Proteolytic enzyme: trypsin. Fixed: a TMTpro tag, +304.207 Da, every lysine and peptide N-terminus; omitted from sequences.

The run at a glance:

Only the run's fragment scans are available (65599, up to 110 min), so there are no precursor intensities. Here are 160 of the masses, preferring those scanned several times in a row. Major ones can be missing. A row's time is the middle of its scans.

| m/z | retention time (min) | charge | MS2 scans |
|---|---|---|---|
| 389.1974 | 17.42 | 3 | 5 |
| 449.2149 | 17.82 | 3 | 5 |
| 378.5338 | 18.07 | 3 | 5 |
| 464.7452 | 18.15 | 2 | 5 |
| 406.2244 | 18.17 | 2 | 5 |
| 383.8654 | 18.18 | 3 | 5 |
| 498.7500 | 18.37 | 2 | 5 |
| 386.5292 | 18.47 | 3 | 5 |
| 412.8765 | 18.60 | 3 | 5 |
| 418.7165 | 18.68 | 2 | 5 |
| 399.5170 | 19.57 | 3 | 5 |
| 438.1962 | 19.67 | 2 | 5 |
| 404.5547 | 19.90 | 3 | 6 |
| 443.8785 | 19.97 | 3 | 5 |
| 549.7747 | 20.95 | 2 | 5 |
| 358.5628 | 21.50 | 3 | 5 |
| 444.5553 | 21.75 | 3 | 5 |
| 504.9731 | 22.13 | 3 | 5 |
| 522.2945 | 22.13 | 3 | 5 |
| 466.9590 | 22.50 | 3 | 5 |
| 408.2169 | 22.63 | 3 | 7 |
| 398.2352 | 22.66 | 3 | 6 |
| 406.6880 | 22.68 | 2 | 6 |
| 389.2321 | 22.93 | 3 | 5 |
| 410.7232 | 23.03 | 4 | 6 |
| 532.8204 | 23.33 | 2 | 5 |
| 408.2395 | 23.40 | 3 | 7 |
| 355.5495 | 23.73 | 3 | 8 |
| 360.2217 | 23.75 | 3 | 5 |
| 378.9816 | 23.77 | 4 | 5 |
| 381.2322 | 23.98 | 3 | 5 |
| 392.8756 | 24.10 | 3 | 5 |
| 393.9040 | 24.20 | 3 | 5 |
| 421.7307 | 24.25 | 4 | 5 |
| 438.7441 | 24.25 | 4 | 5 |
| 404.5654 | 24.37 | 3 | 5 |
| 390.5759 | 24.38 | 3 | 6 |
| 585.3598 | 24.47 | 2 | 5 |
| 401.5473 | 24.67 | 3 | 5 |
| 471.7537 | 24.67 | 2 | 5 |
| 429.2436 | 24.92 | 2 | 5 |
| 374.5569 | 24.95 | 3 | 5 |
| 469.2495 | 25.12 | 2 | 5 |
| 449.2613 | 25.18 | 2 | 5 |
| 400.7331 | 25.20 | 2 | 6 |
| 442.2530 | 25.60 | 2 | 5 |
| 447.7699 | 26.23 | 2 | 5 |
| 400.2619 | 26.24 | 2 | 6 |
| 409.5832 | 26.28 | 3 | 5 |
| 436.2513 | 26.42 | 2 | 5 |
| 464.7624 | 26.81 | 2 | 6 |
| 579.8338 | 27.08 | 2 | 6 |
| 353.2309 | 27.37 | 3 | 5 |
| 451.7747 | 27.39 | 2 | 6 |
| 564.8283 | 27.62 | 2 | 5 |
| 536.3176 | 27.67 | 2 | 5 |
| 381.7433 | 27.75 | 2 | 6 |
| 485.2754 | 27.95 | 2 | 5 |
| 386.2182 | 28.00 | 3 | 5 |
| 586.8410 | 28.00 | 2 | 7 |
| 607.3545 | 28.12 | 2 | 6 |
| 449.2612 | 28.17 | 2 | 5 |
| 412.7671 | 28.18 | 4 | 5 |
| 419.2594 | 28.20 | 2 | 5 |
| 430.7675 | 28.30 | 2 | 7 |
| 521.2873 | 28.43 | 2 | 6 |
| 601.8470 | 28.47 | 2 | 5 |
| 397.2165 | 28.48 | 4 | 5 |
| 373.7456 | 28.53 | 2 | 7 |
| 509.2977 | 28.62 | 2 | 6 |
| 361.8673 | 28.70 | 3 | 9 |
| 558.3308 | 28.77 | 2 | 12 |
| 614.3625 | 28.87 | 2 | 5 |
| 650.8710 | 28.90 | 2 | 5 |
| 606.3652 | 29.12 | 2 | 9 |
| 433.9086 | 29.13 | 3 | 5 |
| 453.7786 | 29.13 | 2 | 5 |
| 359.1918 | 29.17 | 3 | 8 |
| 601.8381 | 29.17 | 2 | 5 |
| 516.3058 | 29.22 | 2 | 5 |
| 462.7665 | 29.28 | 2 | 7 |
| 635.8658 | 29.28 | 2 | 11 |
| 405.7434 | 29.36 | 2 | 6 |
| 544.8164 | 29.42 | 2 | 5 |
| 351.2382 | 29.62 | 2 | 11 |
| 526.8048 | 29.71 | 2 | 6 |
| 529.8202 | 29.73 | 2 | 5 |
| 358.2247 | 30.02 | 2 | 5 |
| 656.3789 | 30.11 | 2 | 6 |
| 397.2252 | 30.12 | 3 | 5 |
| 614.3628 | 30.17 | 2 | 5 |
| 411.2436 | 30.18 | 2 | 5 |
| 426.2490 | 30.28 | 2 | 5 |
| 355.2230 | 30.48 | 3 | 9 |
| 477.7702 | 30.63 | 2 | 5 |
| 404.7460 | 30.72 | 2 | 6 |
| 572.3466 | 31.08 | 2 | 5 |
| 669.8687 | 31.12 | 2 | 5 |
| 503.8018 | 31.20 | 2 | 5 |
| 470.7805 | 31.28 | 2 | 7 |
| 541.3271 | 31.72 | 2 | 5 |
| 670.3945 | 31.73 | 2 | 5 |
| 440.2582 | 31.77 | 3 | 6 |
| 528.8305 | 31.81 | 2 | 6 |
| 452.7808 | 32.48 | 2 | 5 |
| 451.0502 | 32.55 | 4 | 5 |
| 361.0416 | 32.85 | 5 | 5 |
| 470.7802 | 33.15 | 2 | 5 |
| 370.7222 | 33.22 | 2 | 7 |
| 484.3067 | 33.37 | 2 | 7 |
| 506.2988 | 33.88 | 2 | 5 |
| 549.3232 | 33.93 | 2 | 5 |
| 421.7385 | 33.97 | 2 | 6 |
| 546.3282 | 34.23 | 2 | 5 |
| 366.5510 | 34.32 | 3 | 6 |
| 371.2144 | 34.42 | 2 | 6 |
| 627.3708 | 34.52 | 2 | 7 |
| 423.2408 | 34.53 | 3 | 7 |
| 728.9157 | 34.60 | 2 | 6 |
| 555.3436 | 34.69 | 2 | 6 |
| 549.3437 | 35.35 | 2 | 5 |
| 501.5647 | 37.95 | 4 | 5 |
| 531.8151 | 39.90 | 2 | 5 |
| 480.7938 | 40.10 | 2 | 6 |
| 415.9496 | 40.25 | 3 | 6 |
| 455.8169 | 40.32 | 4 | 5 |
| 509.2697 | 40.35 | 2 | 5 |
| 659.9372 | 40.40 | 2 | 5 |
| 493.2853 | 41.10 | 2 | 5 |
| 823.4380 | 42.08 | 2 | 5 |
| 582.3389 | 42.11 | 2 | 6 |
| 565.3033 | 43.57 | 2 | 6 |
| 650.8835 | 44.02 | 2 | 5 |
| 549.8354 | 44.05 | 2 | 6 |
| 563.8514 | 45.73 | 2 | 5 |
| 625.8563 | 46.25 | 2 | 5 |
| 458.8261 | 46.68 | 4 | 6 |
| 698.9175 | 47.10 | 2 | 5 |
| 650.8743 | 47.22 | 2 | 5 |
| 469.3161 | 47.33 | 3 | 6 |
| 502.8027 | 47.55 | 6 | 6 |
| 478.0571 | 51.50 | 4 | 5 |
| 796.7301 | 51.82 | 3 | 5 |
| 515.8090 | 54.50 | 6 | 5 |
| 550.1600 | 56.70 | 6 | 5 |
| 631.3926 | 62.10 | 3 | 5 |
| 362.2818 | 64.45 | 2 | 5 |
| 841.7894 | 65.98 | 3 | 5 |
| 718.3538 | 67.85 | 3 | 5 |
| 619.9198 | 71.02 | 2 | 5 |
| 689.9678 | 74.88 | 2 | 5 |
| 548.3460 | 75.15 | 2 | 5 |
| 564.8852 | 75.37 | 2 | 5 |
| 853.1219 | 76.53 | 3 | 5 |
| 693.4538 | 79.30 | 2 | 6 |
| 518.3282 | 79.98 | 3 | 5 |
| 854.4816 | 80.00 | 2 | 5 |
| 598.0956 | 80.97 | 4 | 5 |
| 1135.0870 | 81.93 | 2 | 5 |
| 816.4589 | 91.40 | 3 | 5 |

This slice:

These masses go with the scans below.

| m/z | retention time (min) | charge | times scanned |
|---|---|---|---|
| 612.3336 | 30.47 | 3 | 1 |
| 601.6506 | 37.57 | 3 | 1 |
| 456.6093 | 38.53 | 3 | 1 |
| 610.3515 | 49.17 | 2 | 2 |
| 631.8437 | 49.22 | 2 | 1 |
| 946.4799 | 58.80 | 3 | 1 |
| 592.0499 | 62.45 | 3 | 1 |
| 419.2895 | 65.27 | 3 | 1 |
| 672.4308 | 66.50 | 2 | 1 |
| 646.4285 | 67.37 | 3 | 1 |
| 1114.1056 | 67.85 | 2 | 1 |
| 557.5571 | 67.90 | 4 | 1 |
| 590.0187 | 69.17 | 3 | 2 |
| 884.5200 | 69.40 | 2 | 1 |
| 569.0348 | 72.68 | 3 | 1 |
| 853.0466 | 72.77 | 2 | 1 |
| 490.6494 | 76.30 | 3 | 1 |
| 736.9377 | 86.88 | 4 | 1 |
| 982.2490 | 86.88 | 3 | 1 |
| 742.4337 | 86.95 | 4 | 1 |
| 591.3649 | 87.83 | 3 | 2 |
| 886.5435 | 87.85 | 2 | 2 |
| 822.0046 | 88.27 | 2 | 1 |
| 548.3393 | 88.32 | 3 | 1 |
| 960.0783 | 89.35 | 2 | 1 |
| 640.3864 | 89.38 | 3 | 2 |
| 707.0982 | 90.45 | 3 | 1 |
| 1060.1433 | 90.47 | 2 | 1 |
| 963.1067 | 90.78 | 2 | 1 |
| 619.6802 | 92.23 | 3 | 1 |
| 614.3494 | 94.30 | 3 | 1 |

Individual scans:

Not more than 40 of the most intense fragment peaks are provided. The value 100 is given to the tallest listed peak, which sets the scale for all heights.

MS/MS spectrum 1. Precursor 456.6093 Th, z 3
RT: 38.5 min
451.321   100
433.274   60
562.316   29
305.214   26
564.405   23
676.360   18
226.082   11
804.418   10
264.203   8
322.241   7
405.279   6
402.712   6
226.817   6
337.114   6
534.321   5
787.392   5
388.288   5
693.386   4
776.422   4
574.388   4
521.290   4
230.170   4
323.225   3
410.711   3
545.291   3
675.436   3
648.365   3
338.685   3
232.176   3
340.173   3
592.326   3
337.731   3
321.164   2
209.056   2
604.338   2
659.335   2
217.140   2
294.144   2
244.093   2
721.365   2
Explained peaks: 451.321 (y1 +K), 564.405 (y2 +L), 433.274 (b1 +Q), 562.316 (b2 +E), 676.360 (b3 +N), 804.418 (b5 +GA), 675.436 (y4-NH3), 545.291 (b2-NH3), 659.335 (b3-NH3), 787.392 (b5-NH3), 405.279 (a1), 534.321 (a2), 648.365 (a3), 776.422 (a5), 226.082 (int EN-H2O), 244.093 (int EN), 305.214 (intact tag)
Best hit: QENGALK (85%)

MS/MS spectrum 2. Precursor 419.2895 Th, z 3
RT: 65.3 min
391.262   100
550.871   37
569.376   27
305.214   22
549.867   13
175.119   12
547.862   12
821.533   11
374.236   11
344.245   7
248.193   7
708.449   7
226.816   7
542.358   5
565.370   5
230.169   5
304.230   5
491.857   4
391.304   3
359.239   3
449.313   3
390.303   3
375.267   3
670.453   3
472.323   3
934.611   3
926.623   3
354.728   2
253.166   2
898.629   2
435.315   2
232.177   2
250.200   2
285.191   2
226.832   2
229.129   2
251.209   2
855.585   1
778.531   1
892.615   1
Explained peaks: 175.119 (y1 +R), 359.239 (y3 +LA), 472.323 (y4 +L), 569.376 (y5 +P), 285.191 (y5^2), 344.245 (b3^2 +LIR), 449.313 (b5^2 +PL), 229.129 (y2-NH3), 708.449 (y6-NH3), 354.728 (y6-NH3^2), 821.533 (y7-NH3), 670.453 (b3-NH3), 390.303 (a1), 305.214 (intact tag)
Best hit: LIRPLLAR (98%)

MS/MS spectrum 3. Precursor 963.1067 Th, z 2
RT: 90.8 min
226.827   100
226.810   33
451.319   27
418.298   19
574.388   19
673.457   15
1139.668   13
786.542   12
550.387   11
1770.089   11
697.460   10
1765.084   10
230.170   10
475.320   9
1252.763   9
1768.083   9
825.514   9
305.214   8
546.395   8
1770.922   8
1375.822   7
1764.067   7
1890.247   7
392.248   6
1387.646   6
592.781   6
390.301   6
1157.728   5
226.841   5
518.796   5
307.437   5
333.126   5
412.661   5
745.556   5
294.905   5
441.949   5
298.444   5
Explained peaks: 451.319 (y1 +K), 550.387 (y2 +V), 697.460 (y3 +F), 825.514 (y5 +GA), 1139.668 (y9), 1252.763 (y10 +L), 418.298 (b1 +I), 475.320 (b2 +G), 574.388 (b3 +V), 673.457 (b4 +V), 786.542 (b5 +L), 1157.728 (b10), 1375.822 (b12 +AF), 390.301 (a1), 546.395 (a3), 305.214 (intact tag)
Best hit: IGVVLGSGLGAFVK (99%)

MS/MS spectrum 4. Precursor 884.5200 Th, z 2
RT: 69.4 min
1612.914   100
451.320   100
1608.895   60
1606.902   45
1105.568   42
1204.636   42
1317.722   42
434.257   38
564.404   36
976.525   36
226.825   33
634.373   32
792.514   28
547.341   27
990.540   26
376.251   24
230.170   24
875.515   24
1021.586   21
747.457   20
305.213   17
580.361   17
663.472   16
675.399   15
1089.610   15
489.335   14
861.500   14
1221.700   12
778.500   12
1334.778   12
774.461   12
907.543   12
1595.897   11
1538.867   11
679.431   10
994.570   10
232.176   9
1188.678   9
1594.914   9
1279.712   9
Explained peaks: 451.320 (y1 +K), 580.361 (y2 +E), 679.431 (y3 +V), 778.500 (y4 +V), 994.570 (y6 +TD), 1279.712 (y9 +GEV), 376.251 (b1 +A), 489.335 (b2 +I), 675.399 (b4 +GE), 774.461 (b5 +V), 875.515 (b6 +T), 990.540 (b7 +D), 1089.610 (b8 +V), 1188.678 (b9 +V), 1317.722 (b10 +E), 305.213 (intact tag)
Best hit: AIGEVTDVVEK (99%)
Probably mixed in: ELSINDEVIK (2+, m/z 884.52): 547.341 (b2), 564.404 (y2), 634.373 (b3), 663.472 (y3), 747.457 (b4), 792.514 (y4), 861.500 (b5), 907.543 (y5), 976.525 (b6), 1021.586 (y6), 1105.568 (b7), 1204.636 (b8), 1221.700 (y8), 1334.778 (y9)

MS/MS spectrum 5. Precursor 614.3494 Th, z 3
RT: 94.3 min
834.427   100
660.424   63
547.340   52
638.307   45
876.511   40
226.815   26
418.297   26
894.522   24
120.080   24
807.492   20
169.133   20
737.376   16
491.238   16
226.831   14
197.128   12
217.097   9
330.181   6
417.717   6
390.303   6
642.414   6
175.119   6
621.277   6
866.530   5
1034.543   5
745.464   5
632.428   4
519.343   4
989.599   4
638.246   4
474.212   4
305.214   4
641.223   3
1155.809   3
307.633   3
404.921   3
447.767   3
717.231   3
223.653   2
Explained peaks: 175.119 (y1 +R), 491.238 (y5), 638.307 (y6 +F), 737.376 (y7 +V), 834.427 (y8 +P), 417.717 (y8^2), 1034.543 (y10 +SI), 418.297 (b1 +I), 547.340 (b2 +E), 660.424 (b3 +L), 807.492 (b4 +F), 894.522 (b5 +S), 474.212 (y5-NH3), 621.277 (y6-NH3), 642.414 (b3-H2O), 876.511 (b5-H2O), 989.599 (b6-H2O), 390.303 (a1), 519.343 (a2), 632.428 (a3), 866.530 (a5), 169.133 (int PV-CO), 197.128 (int PV), 120.080 (F immonium), 305.214 (intact tag)
Best hit: IELFSIPVFGAGMR (99%)

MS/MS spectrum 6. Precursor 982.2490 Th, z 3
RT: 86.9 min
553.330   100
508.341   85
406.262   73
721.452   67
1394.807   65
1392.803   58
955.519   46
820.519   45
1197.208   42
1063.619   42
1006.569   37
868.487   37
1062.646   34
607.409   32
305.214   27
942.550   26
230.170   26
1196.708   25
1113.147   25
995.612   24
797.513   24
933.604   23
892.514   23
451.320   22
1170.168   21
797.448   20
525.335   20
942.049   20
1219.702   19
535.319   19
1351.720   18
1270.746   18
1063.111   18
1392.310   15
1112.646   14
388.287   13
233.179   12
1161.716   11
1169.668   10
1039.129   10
Explained peaks: 451.320 (y1 +K), 508.341 (y2 +G), 607.409 (y3 +V), 721.452 (y4 +N), 820.519 (y5 +V), 933.604 (y6 +I), 1062.646 (y7 +E), 1161.716 (y8 +V), 797.513 (y9^2 +K), 995.612 (y13^2), 1039.129 (y14^2 +S), 1196.708 (y17^2 +PFA), 406.262 (b1 +T), 553.330 (b2 +F), 797.448 (b4 +PF), 868.487 (b5 +A), 955.519 (b6 +S), 1351.720 (b10), 892.514 (b11^2 +K), 942.049 (b12^2 +V), 1006.569 (b13^2 +E), 1063.111 (b14^2 +I), 1112.646 (b15^2 +V), 1169.668 (b16^2 +N), 535.319 (b2-H2O), 525.335 (a2), 305.214 (intact tag), 942.550 (b12^2 isotope), 1063.619 (b14^2 isotope), 1113.147 (b15^2 isotope), 1170.168 (b16^2 isotope), 1197.208 (y17^2 isotope)
Best hit: TFPFASPALDKVEIVNVGK (65%); else TFPFASPALDKVELVNVGK (35%)
Leucine and isoleucine cannot be told apart here.

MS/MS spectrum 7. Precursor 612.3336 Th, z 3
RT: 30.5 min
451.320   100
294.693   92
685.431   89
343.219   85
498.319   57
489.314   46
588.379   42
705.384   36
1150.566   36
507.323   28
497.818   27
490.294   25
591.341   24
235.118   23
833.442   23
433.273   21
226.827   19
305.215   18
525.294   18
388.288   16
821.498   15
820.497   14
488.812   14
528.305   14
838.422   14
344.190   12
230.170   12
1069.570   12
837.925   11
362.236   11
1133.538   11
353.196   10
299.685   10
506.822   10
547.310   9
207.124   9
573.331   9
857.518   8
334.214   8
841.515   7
Explained peaks: 451.320 (y1 +K), 588.379 (y2 +H), 294.693 (y2^2), 685.431 (y3 +P), 343.219 (y3^2), 362.236 (b1 +G), 433.273 (b2 +A), 490.294 (b3 +G), 591.341 (b4 +T), 705.384 (b5 +N), 833.442 (b6 +Q), 1150.566 (b9 +TTD), 573.331 (b4-H2O), 1133.538 (b9-NH3), 207.124 (int PH-CO), 235.118 (int PH), 305.215 (intact tag)
Best hit: GAGTNQTTDPHK (99%)

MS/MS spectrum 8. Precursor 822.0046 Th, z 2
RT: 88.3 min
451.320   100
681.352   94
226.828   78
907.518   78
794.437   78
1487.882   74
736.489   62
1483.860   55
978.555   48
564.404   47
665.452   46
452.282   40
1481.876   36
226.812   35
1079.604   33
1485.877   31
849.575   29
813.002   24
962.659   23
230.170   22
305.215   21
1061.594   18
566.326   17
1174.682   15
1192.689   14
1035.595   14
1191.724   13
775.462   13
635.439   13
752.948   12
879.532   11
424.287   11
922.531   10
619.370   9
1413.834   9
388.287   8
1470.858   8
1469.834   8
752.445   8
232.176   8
Explained peaks: 451.320 (y1 +K), 564.404 (y2 +L), 665.452 (y3 +T), 736.489 (y4 +A), 849.575 (y5 +L), 962.659 (y6 +L), 1191.724 (y8 +ND), 452.282 (b1 +F), 566.326 (b2 +N), 681.352 (b3 +D), 794.437 (b4 +L), 907.518 (b5 +L), 978.555 (b6 +A), 1079.604 (b7 +T), 1192.689 (b8 +L), 1061.594 (b7-H2O), 1174.682 (b8-H2O), 424.287 (a1), 879.532 (a5), 813.002 (p-H2O^2), 305.215 (intact tag)
Best hit: FNDLLATLK (99%)

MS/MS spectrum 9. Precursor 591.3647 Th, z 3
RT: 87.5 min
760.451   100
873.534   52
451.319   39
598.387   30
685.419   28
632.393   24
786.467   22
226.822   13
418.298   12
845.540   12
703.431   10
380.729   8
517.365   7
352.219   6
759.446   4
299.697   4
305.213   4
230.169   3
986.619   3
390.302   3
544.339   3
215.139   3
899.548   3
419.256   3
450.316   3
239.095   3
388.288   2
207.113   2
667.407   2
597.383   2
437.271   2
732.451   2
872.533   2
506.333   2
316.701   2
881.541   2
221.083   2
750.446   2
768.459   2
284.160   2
Explained peaks: 451.319 (y1 +K), 598.387 (y2 +F), 299.697 (y2^2), 685.419 (y3 +S), 786.467 (y4 +T), 899.548 (y5 +L), 418.298 (b1 +L), 517.365 (b2 +V), 632.393 (b3 +D), 703.431 (b4 +A), 760.451 (b5 +G), 873.534 (b6 +L), 986.619 (b7 +L), 667.407 (y3-H2O), 768.459 (y4-H2O), 881.541 (y5-H2O), 390.302 (a1), 732.451 (a5), 845.540 (a6), 215.139 (int LT), 305.213 (intact tag)
Best hit: LVDAGLLTSFK (99%)

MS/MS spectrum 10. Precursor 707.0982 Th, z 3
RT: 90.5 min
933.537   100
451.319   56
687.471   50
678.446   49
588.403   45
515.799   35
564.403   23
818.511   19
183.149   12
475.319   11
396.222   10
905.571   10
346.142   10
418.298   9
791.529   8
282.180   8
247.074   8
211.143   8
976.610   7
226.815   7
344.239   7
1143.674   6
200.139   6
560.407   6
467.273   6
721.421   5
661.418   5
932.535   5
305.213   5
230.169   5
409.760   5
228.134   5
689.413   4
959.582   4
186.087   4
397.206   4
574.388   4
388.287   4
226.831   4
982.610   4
Explained peaks: 451.319 (y1 +K), 564.403 (y2 +I), 678.446 (y3 +N), 791.529 (y4 +I), 905.571 (y5 +N), 976.610 (y6 +A), 418.298 (b1 +L), 475.319 (b2 +G), 588.403 (b3 +I), 687.471 (b4 +V), 818.511 (b5 +M), 933.537 (b6 +D), 1143.674 (b8 +PI), 661.418 (y3-NH3), 959.582 (y6-NH3), 560.407 (a3), 183.149 (int PI-CO), 186.087 (int AN), 200.139 (int NI-CO), 211.143 (int PI), 228.134 (int NI), 247.074 (int MD), 282.180 (int PIA), 346.142 (int VMD), 396.222 (int PIAN), 397.206 (int DPIA), 305.213 (intact tag)
Best hit: LGIVMDPIANINIK (99%)

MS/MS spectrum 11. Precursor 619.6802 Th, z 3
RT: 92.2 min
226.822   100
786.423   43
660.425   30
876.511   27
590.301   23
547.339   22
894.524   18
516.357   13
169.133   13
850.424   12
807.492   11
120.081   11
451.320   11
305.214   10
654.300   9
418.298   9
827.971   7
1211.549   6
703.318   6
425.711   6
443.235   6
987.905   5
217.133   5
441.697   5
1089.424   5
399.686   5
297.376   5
Relative to scan 5, the neutral mass is about 15.99 Da heavier. The peaks in common include scan 5's b1, b2, b3, b4 and b5. Shifted by that mass, divided by the ion's charge: that scan's y6 to 654.300, y8 to 850.424, y8^2 to 425.711.
Explained peaks: 654.300 (y6), 850.424 (y8 +PV), 425.711 (y8^2), 418.298 (b1 +I), 547.339 (b2 +E), 660.425 (b3 +L), 807.492 (b4 +F), 894.524 (b5 +S), 443.235 (y5-CH4SO), 786.423 (y8-CH4SO), 590.301 (y11-H2O^2), 876.511 (b5-H2O), 120.081 (F immonium), 305.214 (intact tag)
Best hit: IELFSIPVFGAGM[+15.9949]R (99%)

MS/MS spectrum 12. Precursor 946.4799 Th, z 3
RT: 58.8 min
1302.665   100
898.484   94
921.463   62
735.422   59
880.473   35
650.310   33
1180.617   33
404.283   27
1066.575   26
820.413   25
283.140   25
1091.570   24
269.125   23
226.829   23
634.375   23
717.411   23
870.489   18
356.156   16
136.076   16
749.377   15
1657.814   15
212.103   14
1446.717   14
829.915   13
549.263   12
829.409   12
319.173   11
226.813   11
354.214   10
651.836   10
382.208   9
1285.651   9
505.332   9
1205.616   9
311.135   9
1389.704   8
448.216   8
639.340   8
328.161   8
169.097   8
Explained peaks: 319.173 (y3 +SGR), 448.216 (y4 +E), 549.263 (y5 +T), 650.310 (y6 +T), 749.377 (y7 +V), 820.413 (y8 +A), 921.463 (y9 +T), 1091.570 (y11 +GI), 1205.616 (y12 +N), 1302.665 (y13 +P), 651.836 (y13^2), 1389.704 (y14 +S), 1446.717 (y15 +G), 1657.814 (y17 +PN), 829.409 (y17^2), 404.283 (b1 +V), 505.332 (b2 +T), 634.375 (b3 +E), 735.422 (b4 +T), 898.484 (b5 +Y), 1066.575 (b7 +PA), 1180.617 (b8 +N), 717.411 (b4-H2O), 880.473 (b5-H2O), 870.489 (a5), 169.097 (int PA), 212.103 (int NP), 269.125 (int PNG), 283.140 (int PAN), 356.156 (int PNGS), 382.208 (int PNGI), 136.076 (Y immonium), 829.915 (y17^2 isotope)
Best hit: VTETYPANPNGSPNGITAVTTESGR (99%)

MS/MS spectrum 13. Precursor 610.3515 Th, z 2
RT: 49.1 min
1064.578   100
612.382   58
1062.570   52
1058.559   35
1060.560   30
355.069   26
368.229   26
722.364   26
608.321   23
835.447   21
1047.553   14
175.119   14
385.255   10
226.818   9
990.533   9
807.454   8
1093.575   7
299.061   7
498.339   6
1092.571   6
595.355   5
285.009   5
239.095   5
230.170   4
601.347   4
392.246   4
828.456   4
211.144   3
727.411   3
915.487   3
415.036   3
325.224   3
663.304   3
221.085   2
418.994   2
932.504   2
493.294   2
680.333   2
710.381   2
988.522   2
Explained peaks: 175.119 (y1 +R), 385.255 (y3 +PL), 498.339 (y4 +L), 612.382 (y5 +N), 727.411 (y6 +D), 828.456 (y7 +T), 392.246 (b1 +S), 493.294 (b2 +T), 608.321 (b3 +D), 722.364 (b4 +N), 835.447 (b5 +L), 932.504 (b6 +P), 368.229 (y3-NH3), 595.355 (y5-NH3), 710.381 (y6-NH3), 807.454 (a5), 601.347 (p-H2O^2)
Best hit: STDNLPLR (99%)

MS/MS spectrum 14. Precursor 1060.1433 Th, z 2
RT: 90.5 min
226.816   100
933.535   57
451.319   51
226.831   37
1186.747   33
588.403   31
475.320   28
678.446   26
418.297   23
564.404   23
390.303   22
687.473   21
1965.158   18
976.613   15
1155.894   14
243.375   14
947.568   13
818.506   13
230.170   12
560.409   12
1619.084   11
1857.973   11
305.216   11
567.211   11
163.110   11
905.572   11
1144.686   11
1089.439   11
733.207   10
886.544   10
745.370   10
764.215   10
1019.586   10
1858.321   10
Same neutral mass as scan 10, at another charge and at about the same time. The peaks in common include scan 10's b4, b5, b6, y1, y2, y3, y5 and y6.
Explained peaks: 451.319 (y1 +K), 564.404 (y2 +I), 678.446 (y3 +N), 905.572 (y5 +NI), 976.613 (y6 +A), 1186.747 (y8 +PI), 418.297 (b1 +L), 475.320 (b2 +G), 588.403 (b3 +I), 687.473 (b4 +V), 818.506 (b5 +M), 933.535 (b6 +D), 390.303 (a1), 560.409 (a3), 305.216 (intact tag)
Best hit: LGIVMDPIANINIK (99%)

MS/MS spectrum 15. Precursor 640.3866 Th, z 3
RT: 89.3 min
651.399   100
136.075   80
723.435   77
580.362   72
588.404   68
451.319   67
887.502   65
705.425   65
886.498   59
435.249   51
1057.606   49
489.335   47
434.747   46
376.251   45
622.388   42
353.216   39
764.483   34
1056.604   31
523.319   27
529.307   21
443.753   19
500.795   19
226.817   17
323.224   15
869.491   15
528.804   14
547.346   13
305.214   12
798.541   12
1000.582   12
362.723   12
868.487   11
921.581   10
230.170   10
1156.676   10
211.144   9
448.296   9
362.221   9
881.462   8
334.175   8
Explained peaks: 451.319 (y1 +K), 580.362 (y2 +E), 651.399 (y3 +A), 764.483 (y4 +I), 376.251 (b1 +A), 523.319 (b2 +F), 622.388 (b3 +V), 723.435 (b4 +T), 886.498 (b5 +Y), 1056.604 (b7 +LG), 705.425 (b4-H2O), 868.487 (b5-H2O), 334.175 (int YLG), 136.075 (Y immonium), 305.214 (intact tag), 887.502 (b5 isotope)
Best hit: AFVTYLGVIAEK (99%)

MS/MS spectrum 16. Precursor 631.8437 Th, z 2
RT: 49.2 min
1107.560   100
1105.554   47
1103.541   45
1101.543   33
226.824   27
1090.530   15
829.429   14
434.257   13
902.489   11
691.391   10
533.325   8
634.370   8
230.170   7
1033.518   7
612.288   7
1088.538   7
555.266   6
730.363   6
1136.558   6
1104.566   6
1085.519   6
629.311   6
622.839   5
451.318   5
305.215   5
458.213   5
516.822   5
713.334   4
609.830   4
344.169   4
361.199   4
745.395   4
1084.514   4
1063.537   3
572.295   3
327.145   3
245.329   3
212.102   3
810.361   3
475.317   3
Explained peaks: 361.199 (y2 +WR), 572.295 (y4 +PN), 629.311 (y5 +G), 730.363 (y6 +T), 829.429 (y7 +V), 434.257 (b1 +E), 533.325 (b2 +V), 634.370 (b3 +T), 691.391 (b4 +G), 902.489 (b6 +PN), 344.169 (y2-NH3), 458.213 (y3-NH3), 555.266 (y4-NH3), 612.288 (y5-NH3), 713.334 (y6-NH3), 622.839 (p-H2O^2), 305.215 (intact tag)
Best hit: EVTGPNWR (99%)

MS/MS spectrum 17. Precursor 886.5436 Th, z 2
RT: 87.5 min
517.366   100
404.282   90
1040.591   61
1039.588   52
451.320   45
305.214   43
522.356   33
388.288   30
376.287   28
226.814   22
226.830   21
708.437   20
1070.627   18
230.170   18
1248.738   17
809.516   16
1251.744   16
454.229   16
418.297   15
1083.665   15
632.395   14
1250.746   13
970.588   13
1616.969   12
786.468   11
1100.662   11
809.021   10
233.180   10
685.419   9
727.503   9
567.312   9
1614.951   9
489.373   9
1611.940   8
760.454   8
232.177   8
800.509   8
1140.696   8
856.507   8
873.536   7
The same neutral mass as scan 9, in a different charge state and at about the same time. Recurring here: scan 9's b1, b2, b3, b5, b6, y1, y3 and y4.
Explained peaks: 451.320 (y1 +K), 685.419 (y3 +SF), 786.468 (y4 +T), 1140.696 (y8), 418.297 (b1 +L), 517.366 (b2 +V), 632.395 (b3 +D), 760.454 (b5 +AG), 873.536 (b6 +L), 489.373 (a2), 305.214 (intact tag)
Best hit: LVDAGLLTSFK (99%)
Probably mixed in: VLPLNEITKPSFWAK (3+, m/z 885.87): 522.356 (y2), 708.437 (y3), 727.503 (b4), 970.588 (b6), 1039.588 (y6)

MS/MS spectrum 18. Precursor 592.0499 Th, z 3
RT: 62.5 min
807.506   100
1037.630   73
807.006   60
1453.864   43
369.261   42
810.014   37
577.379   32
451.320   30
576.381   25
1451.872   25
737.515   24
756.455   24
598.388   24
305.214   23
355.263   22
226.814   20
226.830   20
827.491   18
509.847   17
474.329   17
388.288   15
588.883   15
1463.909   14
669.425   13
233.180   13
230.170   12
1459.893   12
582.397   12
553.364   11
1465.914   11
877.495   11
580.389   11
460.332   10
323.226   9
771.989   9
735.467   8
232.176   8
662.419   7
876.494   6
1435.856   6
Explained peaks: 451.320 (y1 +K), 598.388 (y2 +F), 669.425 (y3 +A), 756.455 (y4 +S), 827.491 (y5 +A), 1037.630 (y7 +PL), 737.515 (b1 +K), 369.261 (b1^2), 474.329 (b3^2 +PL), 509.847 (b4^2 +A), 553.364 (b5^2 +S), 588.883 (b6^2 +A), 662.419 (b7^2 +F), 305.214 (intact tag)
Best hit: KPLASAFK (99%)

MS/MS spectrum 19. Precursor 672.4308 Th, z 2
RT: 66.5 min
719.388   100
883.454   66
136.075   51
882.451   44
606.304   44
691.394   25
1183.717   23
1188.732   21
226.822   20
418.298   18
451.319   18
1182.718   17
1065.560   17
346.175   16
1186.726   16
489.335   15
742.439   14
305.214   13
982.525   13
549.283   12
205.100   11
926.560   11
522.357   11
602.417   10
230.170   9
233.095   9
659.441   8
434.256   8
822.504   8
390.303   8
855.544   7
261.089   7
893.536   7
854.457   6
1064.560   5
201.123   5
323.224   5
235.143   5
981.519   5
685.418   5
Explained peaks: 451.319 (y1 +K), 522.357 (y2 +A), 685.418 (y3 +Y), 742.439 (y4 +G), 926.560 (y6 +AL), 418.298 (b1 +L), 489.335 (b2 +A), 602.417 (b3 +L), 659.441 (b4 +G), 822.504 (b5 +Y), 893.536 (b6 +A), 390.303 (a1), 136.075 (Y immonium), 305.214 (intact tag)
Best hit: LALGYAK (99%)

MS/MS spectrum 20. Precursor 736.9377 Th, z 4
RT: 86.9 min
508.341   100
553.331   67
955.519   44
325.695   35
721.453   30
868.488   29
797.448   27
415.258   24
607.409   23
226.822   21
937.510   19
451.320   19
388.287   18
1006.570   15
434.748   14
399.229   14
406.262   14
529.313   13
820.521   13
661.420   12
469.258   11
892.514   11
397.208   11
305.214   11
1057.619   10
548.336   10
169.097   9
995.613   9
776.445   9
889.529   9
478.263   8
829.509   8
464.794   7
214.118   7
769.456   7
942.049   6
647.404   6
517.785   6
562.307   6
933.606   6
Explained peaks: 451.320 (y1 +K), 508.341 (y2 +G), 607.409 (y3 +V), 721.453 (y4 +N), 820.521 (y5 +V), 933.606 (y6 +I), 995.613 (y13^2), 406.262 (b1 +T), 553.331 (b2 +F), 797.448 (b4 +PF), 868.488 (b5 +A), 955.519 (b6 +S), 892.514 (b11^2), 942.049 (b12^2 +V), 1006.570 (b13^2 +E), 937.510 (b6-H2O), 769.456 (a4), 169.097 (int PA), 214.118 (int VN), 397.208 (int PALD), 548.336 (int DK), 647.404 (int DKV), 661.420 (int LDK), 776.445 (int DKVE), 829.509 (int PALDK), 305.214 (intact tag)
Best hit: TFPFASPALDKVEIVNVGK (65%); else TFPFASPALDKVELVNVGK (35%)
Leucine and isoleucine cannot be told apart here.

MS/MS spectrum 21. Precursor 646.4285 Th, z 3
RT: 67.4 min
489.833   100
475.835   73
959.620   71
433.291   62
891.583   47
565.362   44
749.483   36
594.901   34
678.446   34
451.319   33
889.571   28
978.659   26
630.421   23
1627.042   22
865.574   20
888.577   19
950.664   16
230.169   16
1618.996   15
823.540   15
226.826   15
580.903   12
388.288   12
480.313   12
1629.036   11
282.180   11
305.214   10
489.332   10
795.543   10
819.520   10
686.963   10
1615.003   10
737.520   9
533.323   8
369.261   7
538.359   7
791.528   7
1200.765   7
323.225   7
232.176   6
Explained peaks: 451.319 (y1 +K), 565.362 (y2 +N), 678.446 (y3 +L), 749.483 (y4 +A), 959.620 (y6 +PL), 480.313 (y6^2), 1200.765 (y9 +AGI), 737.520 (b1 +K), 369.261 (b1^2), 865.574 (b3 +AG), 433.291 (b3^2), 978.659 (b4 +I), 489.833 (b4^2), 538.359 (b5^2 +P), 594.901 (b6^2 +L), 630.421 (b7^2 +A), 686.963 (b8^2 +L), 791.528 (b2-NH3), 950.664 (a4), 282.180 (int PLA), 305.214 (intact tag)
Best hit: KAGIPLALNK (99%)

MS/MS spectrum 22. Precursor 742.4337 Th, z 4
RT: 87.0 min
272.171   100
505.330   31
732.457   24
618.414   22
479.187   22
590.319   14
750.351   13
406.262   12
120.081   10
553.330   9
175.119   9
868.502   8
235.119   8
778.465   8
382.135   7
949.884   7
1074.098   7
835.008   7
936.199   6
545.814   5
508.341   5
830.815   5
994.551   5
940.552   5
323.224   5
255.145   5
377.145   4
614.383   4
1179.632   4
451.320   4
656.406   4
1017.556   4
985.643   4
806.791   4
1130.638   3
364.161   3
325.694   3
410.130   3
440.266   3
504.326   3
Explained peaks: 451.320 (y1 +K), 508.341 (y2 +G), 406.262 (b1 +T), 553.330 (b2 +F), 1017.556 (b13^2), 1074.098 (b14^2 +I), 120.081 (F immonium)
Best hit: TFPFASPALDKVEIVNVGK with a sodium ion in place of a proton (+21.982 Da) (unlocalised) (30%); else TFPFASPALDKVELVNVGK and a sodium ion in place of a proton (+21.982 Da), position not fixed by the fragments (10%)
Leucine and isoleucine cannot be told apart here.

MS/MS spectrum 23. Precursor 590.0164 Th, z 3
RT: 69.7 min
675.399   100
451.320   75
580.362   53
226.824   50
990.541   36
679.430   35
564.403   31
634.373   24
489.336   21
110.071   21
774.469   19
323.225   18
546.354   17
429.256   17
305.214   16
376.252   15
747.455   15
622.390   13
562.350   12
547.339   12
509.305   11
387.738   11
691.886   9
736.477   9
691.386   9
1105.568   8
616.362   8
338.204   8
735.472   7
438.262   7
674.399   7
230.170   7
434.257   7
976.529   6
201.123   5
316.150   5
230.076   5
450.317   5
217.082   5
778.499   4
Same neutral mass as scan 4, in a different charge state and at about the same time. Shared peaks include that scan's b2, b4, b5, b7, y1, y2, y3 and y4.
Explained peaks: 451.320 (y1 +K), 580.362 (y2 +E), 679.430 (y3 +V), 778.499 (y4 +V), 376.252 (b1 +A), 489.336 (b2 +I), 546.354 (b3 +G), 675.399 (b4 +E), 774.469 (b5 +V), 990.541 (b7 +TD), 562.350 (y2-H2O), 438.262 (y5-H2O^2), 201.123 (int VT), 217.082 (int TD), 316.150 (int VTD), 305.214 (intact tag)
Best hit: AIGEVTDVVEK (99%)

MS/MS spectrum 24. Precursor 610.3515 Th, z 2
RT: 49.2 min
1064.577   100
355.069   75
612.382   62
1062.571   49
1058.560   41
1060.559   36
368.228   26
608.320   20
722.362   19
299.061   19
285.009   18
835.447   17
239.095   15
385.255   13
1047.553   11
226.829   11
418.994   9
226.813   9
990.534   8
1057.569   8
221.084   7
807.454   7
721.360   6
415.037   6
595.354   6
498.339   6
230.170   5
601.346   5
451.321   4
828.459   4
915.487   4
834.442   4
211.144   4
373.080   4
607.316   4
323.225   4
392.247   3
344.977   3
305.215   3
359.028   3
The same precursor as scan 13 and at about the same time. Shared peaks include that scan's b1, b3, b4, b5, y3, y4, y5 and y7.
Explained peaks: 385.255 (y3 +PLR), 498.339 (y4 +L), 612.382 (y5 +N), 828.459 (y7 +TD), 392.247 (b1 +S), 608.320 (b3 +TD), 722.362 (b4 +N), 835.447 (b5 +L), 368.228 (y3-NH3), 595.354 (y5-NH3), 807.454 (a5), 601.346 (p-H2O^2), 305.215 (intact tag)
Best hit: STDNLPLR (98%)

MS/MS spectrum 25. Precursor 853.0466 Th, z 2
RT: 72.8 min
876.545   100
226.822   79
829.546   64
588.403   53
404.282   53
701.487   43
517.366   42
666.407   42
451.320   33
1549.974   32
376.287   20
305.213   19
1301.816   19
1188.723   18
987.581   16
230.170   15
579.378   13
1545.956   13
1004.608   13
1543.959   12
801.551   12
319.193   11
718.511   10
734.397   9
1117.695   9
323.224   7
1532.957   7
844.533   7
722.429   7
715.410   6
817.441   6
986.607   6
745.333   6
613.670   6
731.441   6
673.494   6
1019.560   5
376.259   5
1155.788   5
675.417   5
Explained peaks: 451.320 (y1 +K), 579.378 (y2 +Q), 666.407 (y3 +S), 876.545 (y5 +PI), 1004.608 (y6 +Q), 1117.695 (y7 +L), 1188.723 (y8 +A), 1301.816 (y9 +I), 404.282 (b1 +V), 517.366 (b2 +I), 588.403 (b3 +A), 701.487 (b4 +L), 829.546 (b5 +Q), 987.581 (y6-NH3), 376.287 (a1), 673.494 (a4), 801.551 (a5), 844.533 (p-NH3^2), 305.213 (intact tag)
Best hit: VIALQPISQK (99%)

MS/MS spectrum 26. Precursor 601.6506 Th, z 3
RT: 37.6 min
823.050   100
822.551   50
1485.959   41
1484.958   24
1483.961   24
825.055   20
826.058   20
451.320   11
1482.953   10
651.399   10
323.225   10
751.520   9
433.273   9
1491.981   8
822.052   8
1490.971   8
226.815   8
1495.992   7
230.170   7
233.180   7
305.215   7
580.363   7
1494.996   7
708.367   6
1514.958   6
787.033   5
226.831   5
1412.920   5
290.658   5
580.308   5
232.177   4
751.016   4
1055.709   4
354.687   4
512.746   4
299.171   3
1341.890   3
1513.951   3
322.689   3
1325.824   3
Explained peaks: 451.320 (y1 +K), 580.363 (y2 +E), 651.399 (y3 +A), 433.273 (b1 +Q), 580.308 (b2 +M[+15.9949]), 708.367 (b3 +Q), 305.215 (intact tag)
Best hit: QM[+15.9949]QMNAQAEK (90%)

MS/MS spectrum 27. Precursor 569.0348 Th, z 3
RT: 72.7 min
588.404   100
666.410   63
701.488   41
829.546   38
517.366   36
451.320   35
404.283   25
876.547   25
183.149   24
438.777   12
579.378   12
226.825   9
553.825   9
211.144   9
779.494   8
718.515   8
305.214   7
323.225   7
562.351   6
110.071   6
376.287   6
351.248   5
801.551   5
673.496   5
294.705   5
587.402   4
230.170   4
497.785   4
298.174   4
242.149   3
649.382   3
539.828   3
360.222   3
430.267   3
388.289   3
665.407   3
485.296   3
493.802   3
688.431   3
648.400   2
Same neutral mass as scan 25, at another charge and at about the same time. The peaks in common include that scan's b2, b3, b4, b5, y1, y2, y3 and y5.
Explained peaks: 451.320 (y1 +K), 579.378 (y2 +Q), 666.410 (y3 +S), 779.494 (y4 +I), 876.547 (y5 +P), 438.777 (y5^2), 404.283 (b1 +V), 517.366 (b2 +I), 588.404 (b3 +A), 701.488 (b4 +L), 829.546 (b5 +Q), 562.351 (y2-NH3), 648.400 (y3-H2O), 649.382 (y3-NH3), 430.267 (y5-NH3^2), 493.802 (y6-H2O^2), 376.287 (a1), 673.496 (a4), 801.551 (a5), 183.149 (int PI-CO), 211.144 (int PI), 242.149 (int LQ), 298.174 (int PIS), 305.214 (intact tag)
Best hit: VIALQPISQK (99%)

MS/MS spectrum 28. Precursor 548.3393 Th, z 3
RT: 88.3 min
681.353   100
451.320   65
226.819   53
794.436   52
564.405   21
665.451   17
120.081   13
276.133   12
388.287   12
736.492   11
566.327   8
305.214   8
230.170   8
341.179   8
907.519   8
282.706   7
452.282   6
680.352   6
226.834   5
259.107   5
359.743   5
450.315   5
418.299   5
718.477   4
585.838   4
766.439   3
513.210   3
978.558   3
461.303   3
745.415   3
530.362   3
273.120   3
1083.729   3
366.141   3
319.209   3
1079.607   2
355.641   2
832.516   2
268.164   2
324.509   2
Same neutral mass as scan 8, at another charge and at about the same time. Shared peaks include that scan's b4, b5, b6, b7, y1, y2, y3 and y4.
Explained peaks: 451.320 (y1 +K), 564.405 (y2 +L), 282.706 (y2^2), 665.451 (y3 +T), 736.492 (y4 +A), 452.282 (b1 +F), 566.327 (b2 +N), 681.353 (b3 +D), 794.436 (b4 +L), 907.519 (b5 +L), 978.558 (b6 +A), 1079.607 (b7 +T), 718.477 (y4-H2O), 359.743 (y4-H2O^2), 766.439 (a4), 120.081 (F immonium), 305.214 (intact tag)
Best hit: FNDLLATLK (99%)

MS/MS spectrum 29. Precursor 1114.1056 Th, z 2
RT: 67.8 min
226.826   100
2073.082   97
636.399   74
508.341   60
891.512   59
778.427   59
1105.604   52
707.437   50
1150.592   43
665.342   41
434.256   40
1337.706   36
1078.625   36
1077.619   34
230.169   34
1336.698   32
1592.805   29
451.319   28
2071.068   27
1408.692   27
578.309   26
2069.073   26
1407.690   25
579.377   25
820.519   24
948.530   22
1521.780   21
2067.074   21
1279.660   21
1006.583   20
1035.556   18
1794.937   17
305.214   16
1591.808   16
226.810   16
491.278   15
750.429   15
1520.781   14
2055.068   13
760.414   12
Explained peaks: 451.319 (y1 +K), 508.341 (y2 +G), 579.377 (y3 +A), 636.399 (y4 +G), 707.437 (y5 +A), 820.519 (y6 +L), 1006.583 (y8 +GE), 1077.619 (y9 +A), 1336.698 (y12 +GSD), 434.256 (b1 +E), 491.278 (b2 +G), 578.309 (b3 +S), 665.342 (b4 +S), 778.427 (b5 +L), 891.512 (b6 +L), 948.530 (b7 +G), 1035.556 (b8 +S), 1150.592 (b9 +D), 1407.690 (b12 +AGE), 1520.781 (b13 +L), 1591.808 (b14 +A), 760.414 (b5-H2O), 750.429 (a5), 305.214 (intact tag), 1078.625 (y9 isotope), 1337.706 (y12 isotope), 1408.692 (b12 isotope), 1521.780 (b13 isotope), 1592.805 (b14 isotope)
Best hit: EGSSLLGSDAGELAGAGK (99%)

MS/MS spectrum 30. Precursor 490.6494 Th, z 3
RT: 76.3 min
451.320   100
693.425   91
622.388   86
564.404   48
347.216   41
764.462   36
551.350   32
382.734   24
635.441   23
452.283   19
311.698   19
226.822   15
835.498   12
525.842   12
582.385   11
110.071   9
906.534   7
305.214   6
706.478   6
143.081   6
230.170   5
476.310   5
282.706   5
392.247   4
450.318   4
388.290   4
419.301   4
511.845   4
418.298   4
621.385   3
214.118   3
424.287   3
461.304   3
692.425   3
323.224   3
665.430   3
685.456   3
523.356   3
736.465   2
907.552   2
Explained peaks: 451.320 (y1 +K), 564.404 (y2 +L), 282.706 (y2^2), 635.441 (y3 +A), 706.478 (y4 +A), 452.283 (b1 +F), 551.350 (b2 +V), 622.388 (b3 +A), 693.425 (b4 +A), 764.462 (b5 +A), 835.498 (b6 +A), 906.534 (b7 +A), 424.287 (a1), 523.356 (a2), 665.430 (a4), 736.465 (a5), 143.081 (int AA), 214.118 (int AAA), 305.214 (intact tag)
Best hit: FVAAAAALK (99%)

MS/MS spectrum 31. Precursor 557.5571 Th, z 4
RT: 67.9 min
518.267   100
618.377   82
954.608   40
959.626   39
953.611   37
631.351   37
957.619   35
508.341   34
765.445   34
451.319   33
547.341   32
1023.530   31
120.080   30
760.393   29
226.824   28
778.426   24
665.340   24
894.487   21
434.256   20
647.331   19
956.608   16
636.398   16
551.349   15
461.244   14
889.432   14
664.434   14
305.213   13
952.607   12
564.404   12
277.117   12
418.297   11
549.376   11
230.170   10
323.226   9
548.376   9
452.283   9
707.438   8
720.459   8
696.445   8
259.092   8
The same neutral mass as scan 29, in a different charge state and at about the same time. Recurring here: that scan's b1, b4, b5, y1, y2, y4 and y5.
Explained peaks: 451.319 (y1 +K), 508.341 (y2 +G), 636.398 (y4 +GA), 707.438 (y5 +A), 434.256 (b1 +E), 665.340 (b4 +GSS), 778.426 (b5 +L), 647.331 (b4-H2O), 305.213 (intact tag)
Best hit: EGSSLLGSDAGELAGAGK (90%)

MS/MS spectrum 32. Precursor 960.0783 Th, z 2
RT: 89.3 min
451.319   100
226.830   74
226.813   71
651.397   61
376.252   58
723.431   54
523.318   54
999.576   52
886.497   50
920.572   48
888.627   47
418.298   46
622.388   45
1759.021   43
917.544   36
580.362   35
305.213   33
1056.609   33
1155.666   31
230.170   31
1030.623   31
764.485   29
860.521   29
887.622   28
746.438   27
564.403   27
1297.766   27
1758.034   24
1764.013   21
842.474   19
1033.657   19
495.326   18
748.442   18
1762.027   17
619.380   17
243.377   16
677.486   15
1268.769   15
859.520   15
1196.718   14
The same neutral mass as scan 15, at another charge and at about the same time. The peaks in common include that scan's b3, b4, b5, b7, y1, y2, y3 and y4.
Explained peaks: 451.319 (y1 +K), 580.362 (y2 +E), 651.397 (y3 +A), 764.485 (y4 +I), 920.572 (y6 +GV), 1033.657 (y7 +L), 1196.718 (y8 +Y), 1297.766 (y9 +T), 376.252 (b1 +A), 523.318 (b2 +F), 622.388 (b3 +V), 723.431 (b4 +T), 886.497 (b5 +Y), 999.576 (b6 +L), 1056.609 (b7 +G), 1155.666 (b8 +V), 495.326 (a2), 305.213 (intact tag)
Best hit: AFVTYLGVIAEK (99%)
Probably mixed in: IAEQIGLPIIIK (2+, m/z 958.62): 564.403 (y2), 677.486 (y3), 746.438 (b4), 859.520 (b5), 887.622 (y5)

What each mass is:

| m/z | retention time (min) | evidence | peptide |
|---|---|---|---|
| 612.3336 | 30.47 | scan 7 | GAGTNQTTDPHK |
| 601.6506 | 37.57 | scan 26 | QM[+15.9949]QMNAQAEK |
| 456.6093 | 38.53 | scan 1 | QENGALK |
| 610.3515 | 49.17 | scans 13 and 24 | STDNLPLR |
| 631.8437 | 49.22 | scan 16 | EVTGPNWR |
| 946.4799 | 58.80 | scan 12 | VTETYPANPNGSPNGITAVTTESGR |
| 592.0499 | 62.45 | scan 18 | KPLASAFK |
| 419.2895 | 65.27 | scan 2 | LIRPLLAR |
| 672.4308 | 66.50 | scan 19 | LALGYAK |
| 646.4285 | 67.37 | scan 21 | KAGIPLALNK |
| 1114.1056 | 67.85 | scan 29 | EGSSLLGSDAGELAGAGK |
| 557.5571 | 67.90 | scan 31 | EGSSLLGSDAGELAGAGK |
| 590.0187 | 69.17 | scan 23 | AIGEVTDVVEK |
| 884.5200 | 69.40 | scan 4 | AIGEVTDVVEK |
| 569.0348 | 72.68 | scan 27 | VIALQPISQK |
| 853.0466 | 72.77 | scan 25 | VIALQPISQK |
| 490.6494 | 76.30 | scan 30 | FVAAAAALK |
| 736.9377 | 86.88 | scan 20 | TFPFASPALDKVEIVNVGK (I or L uncertain) |
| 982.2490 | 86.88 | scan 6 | TFPFASPALDKVEIVNVGK (I or L uncertain) |
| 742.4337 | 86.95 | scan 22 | TFPFASPALDKVEIVNVGK plus a sodium ion in place of a proton (+21.982 Da), site not determined (only a guess) |
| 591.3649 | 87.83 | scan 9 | LVDAGLLTSFK |
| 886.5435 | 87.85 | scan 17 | LVDAGLLTSFK |
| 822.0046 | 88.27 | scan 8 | FNDLLATLK |
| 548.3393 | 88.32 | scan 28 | FNDLLATLK |
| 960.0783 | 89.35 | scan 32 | AFVTYLGVIAEK |
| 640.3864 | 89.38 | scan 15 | AFVTYLGVIAEK |
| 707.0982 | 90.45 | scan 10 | LGIVMDPIANINIK |
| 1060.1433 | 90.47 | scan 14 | LGIVMDPIANINIK |
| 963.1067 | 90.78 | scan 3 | IGVVLGSGLGAFVK |
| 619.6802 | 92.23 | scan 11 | IELFSIPVFGAGM[+15.9949]R |
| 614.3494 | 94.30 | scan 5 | IELFSIPVFGAGMR |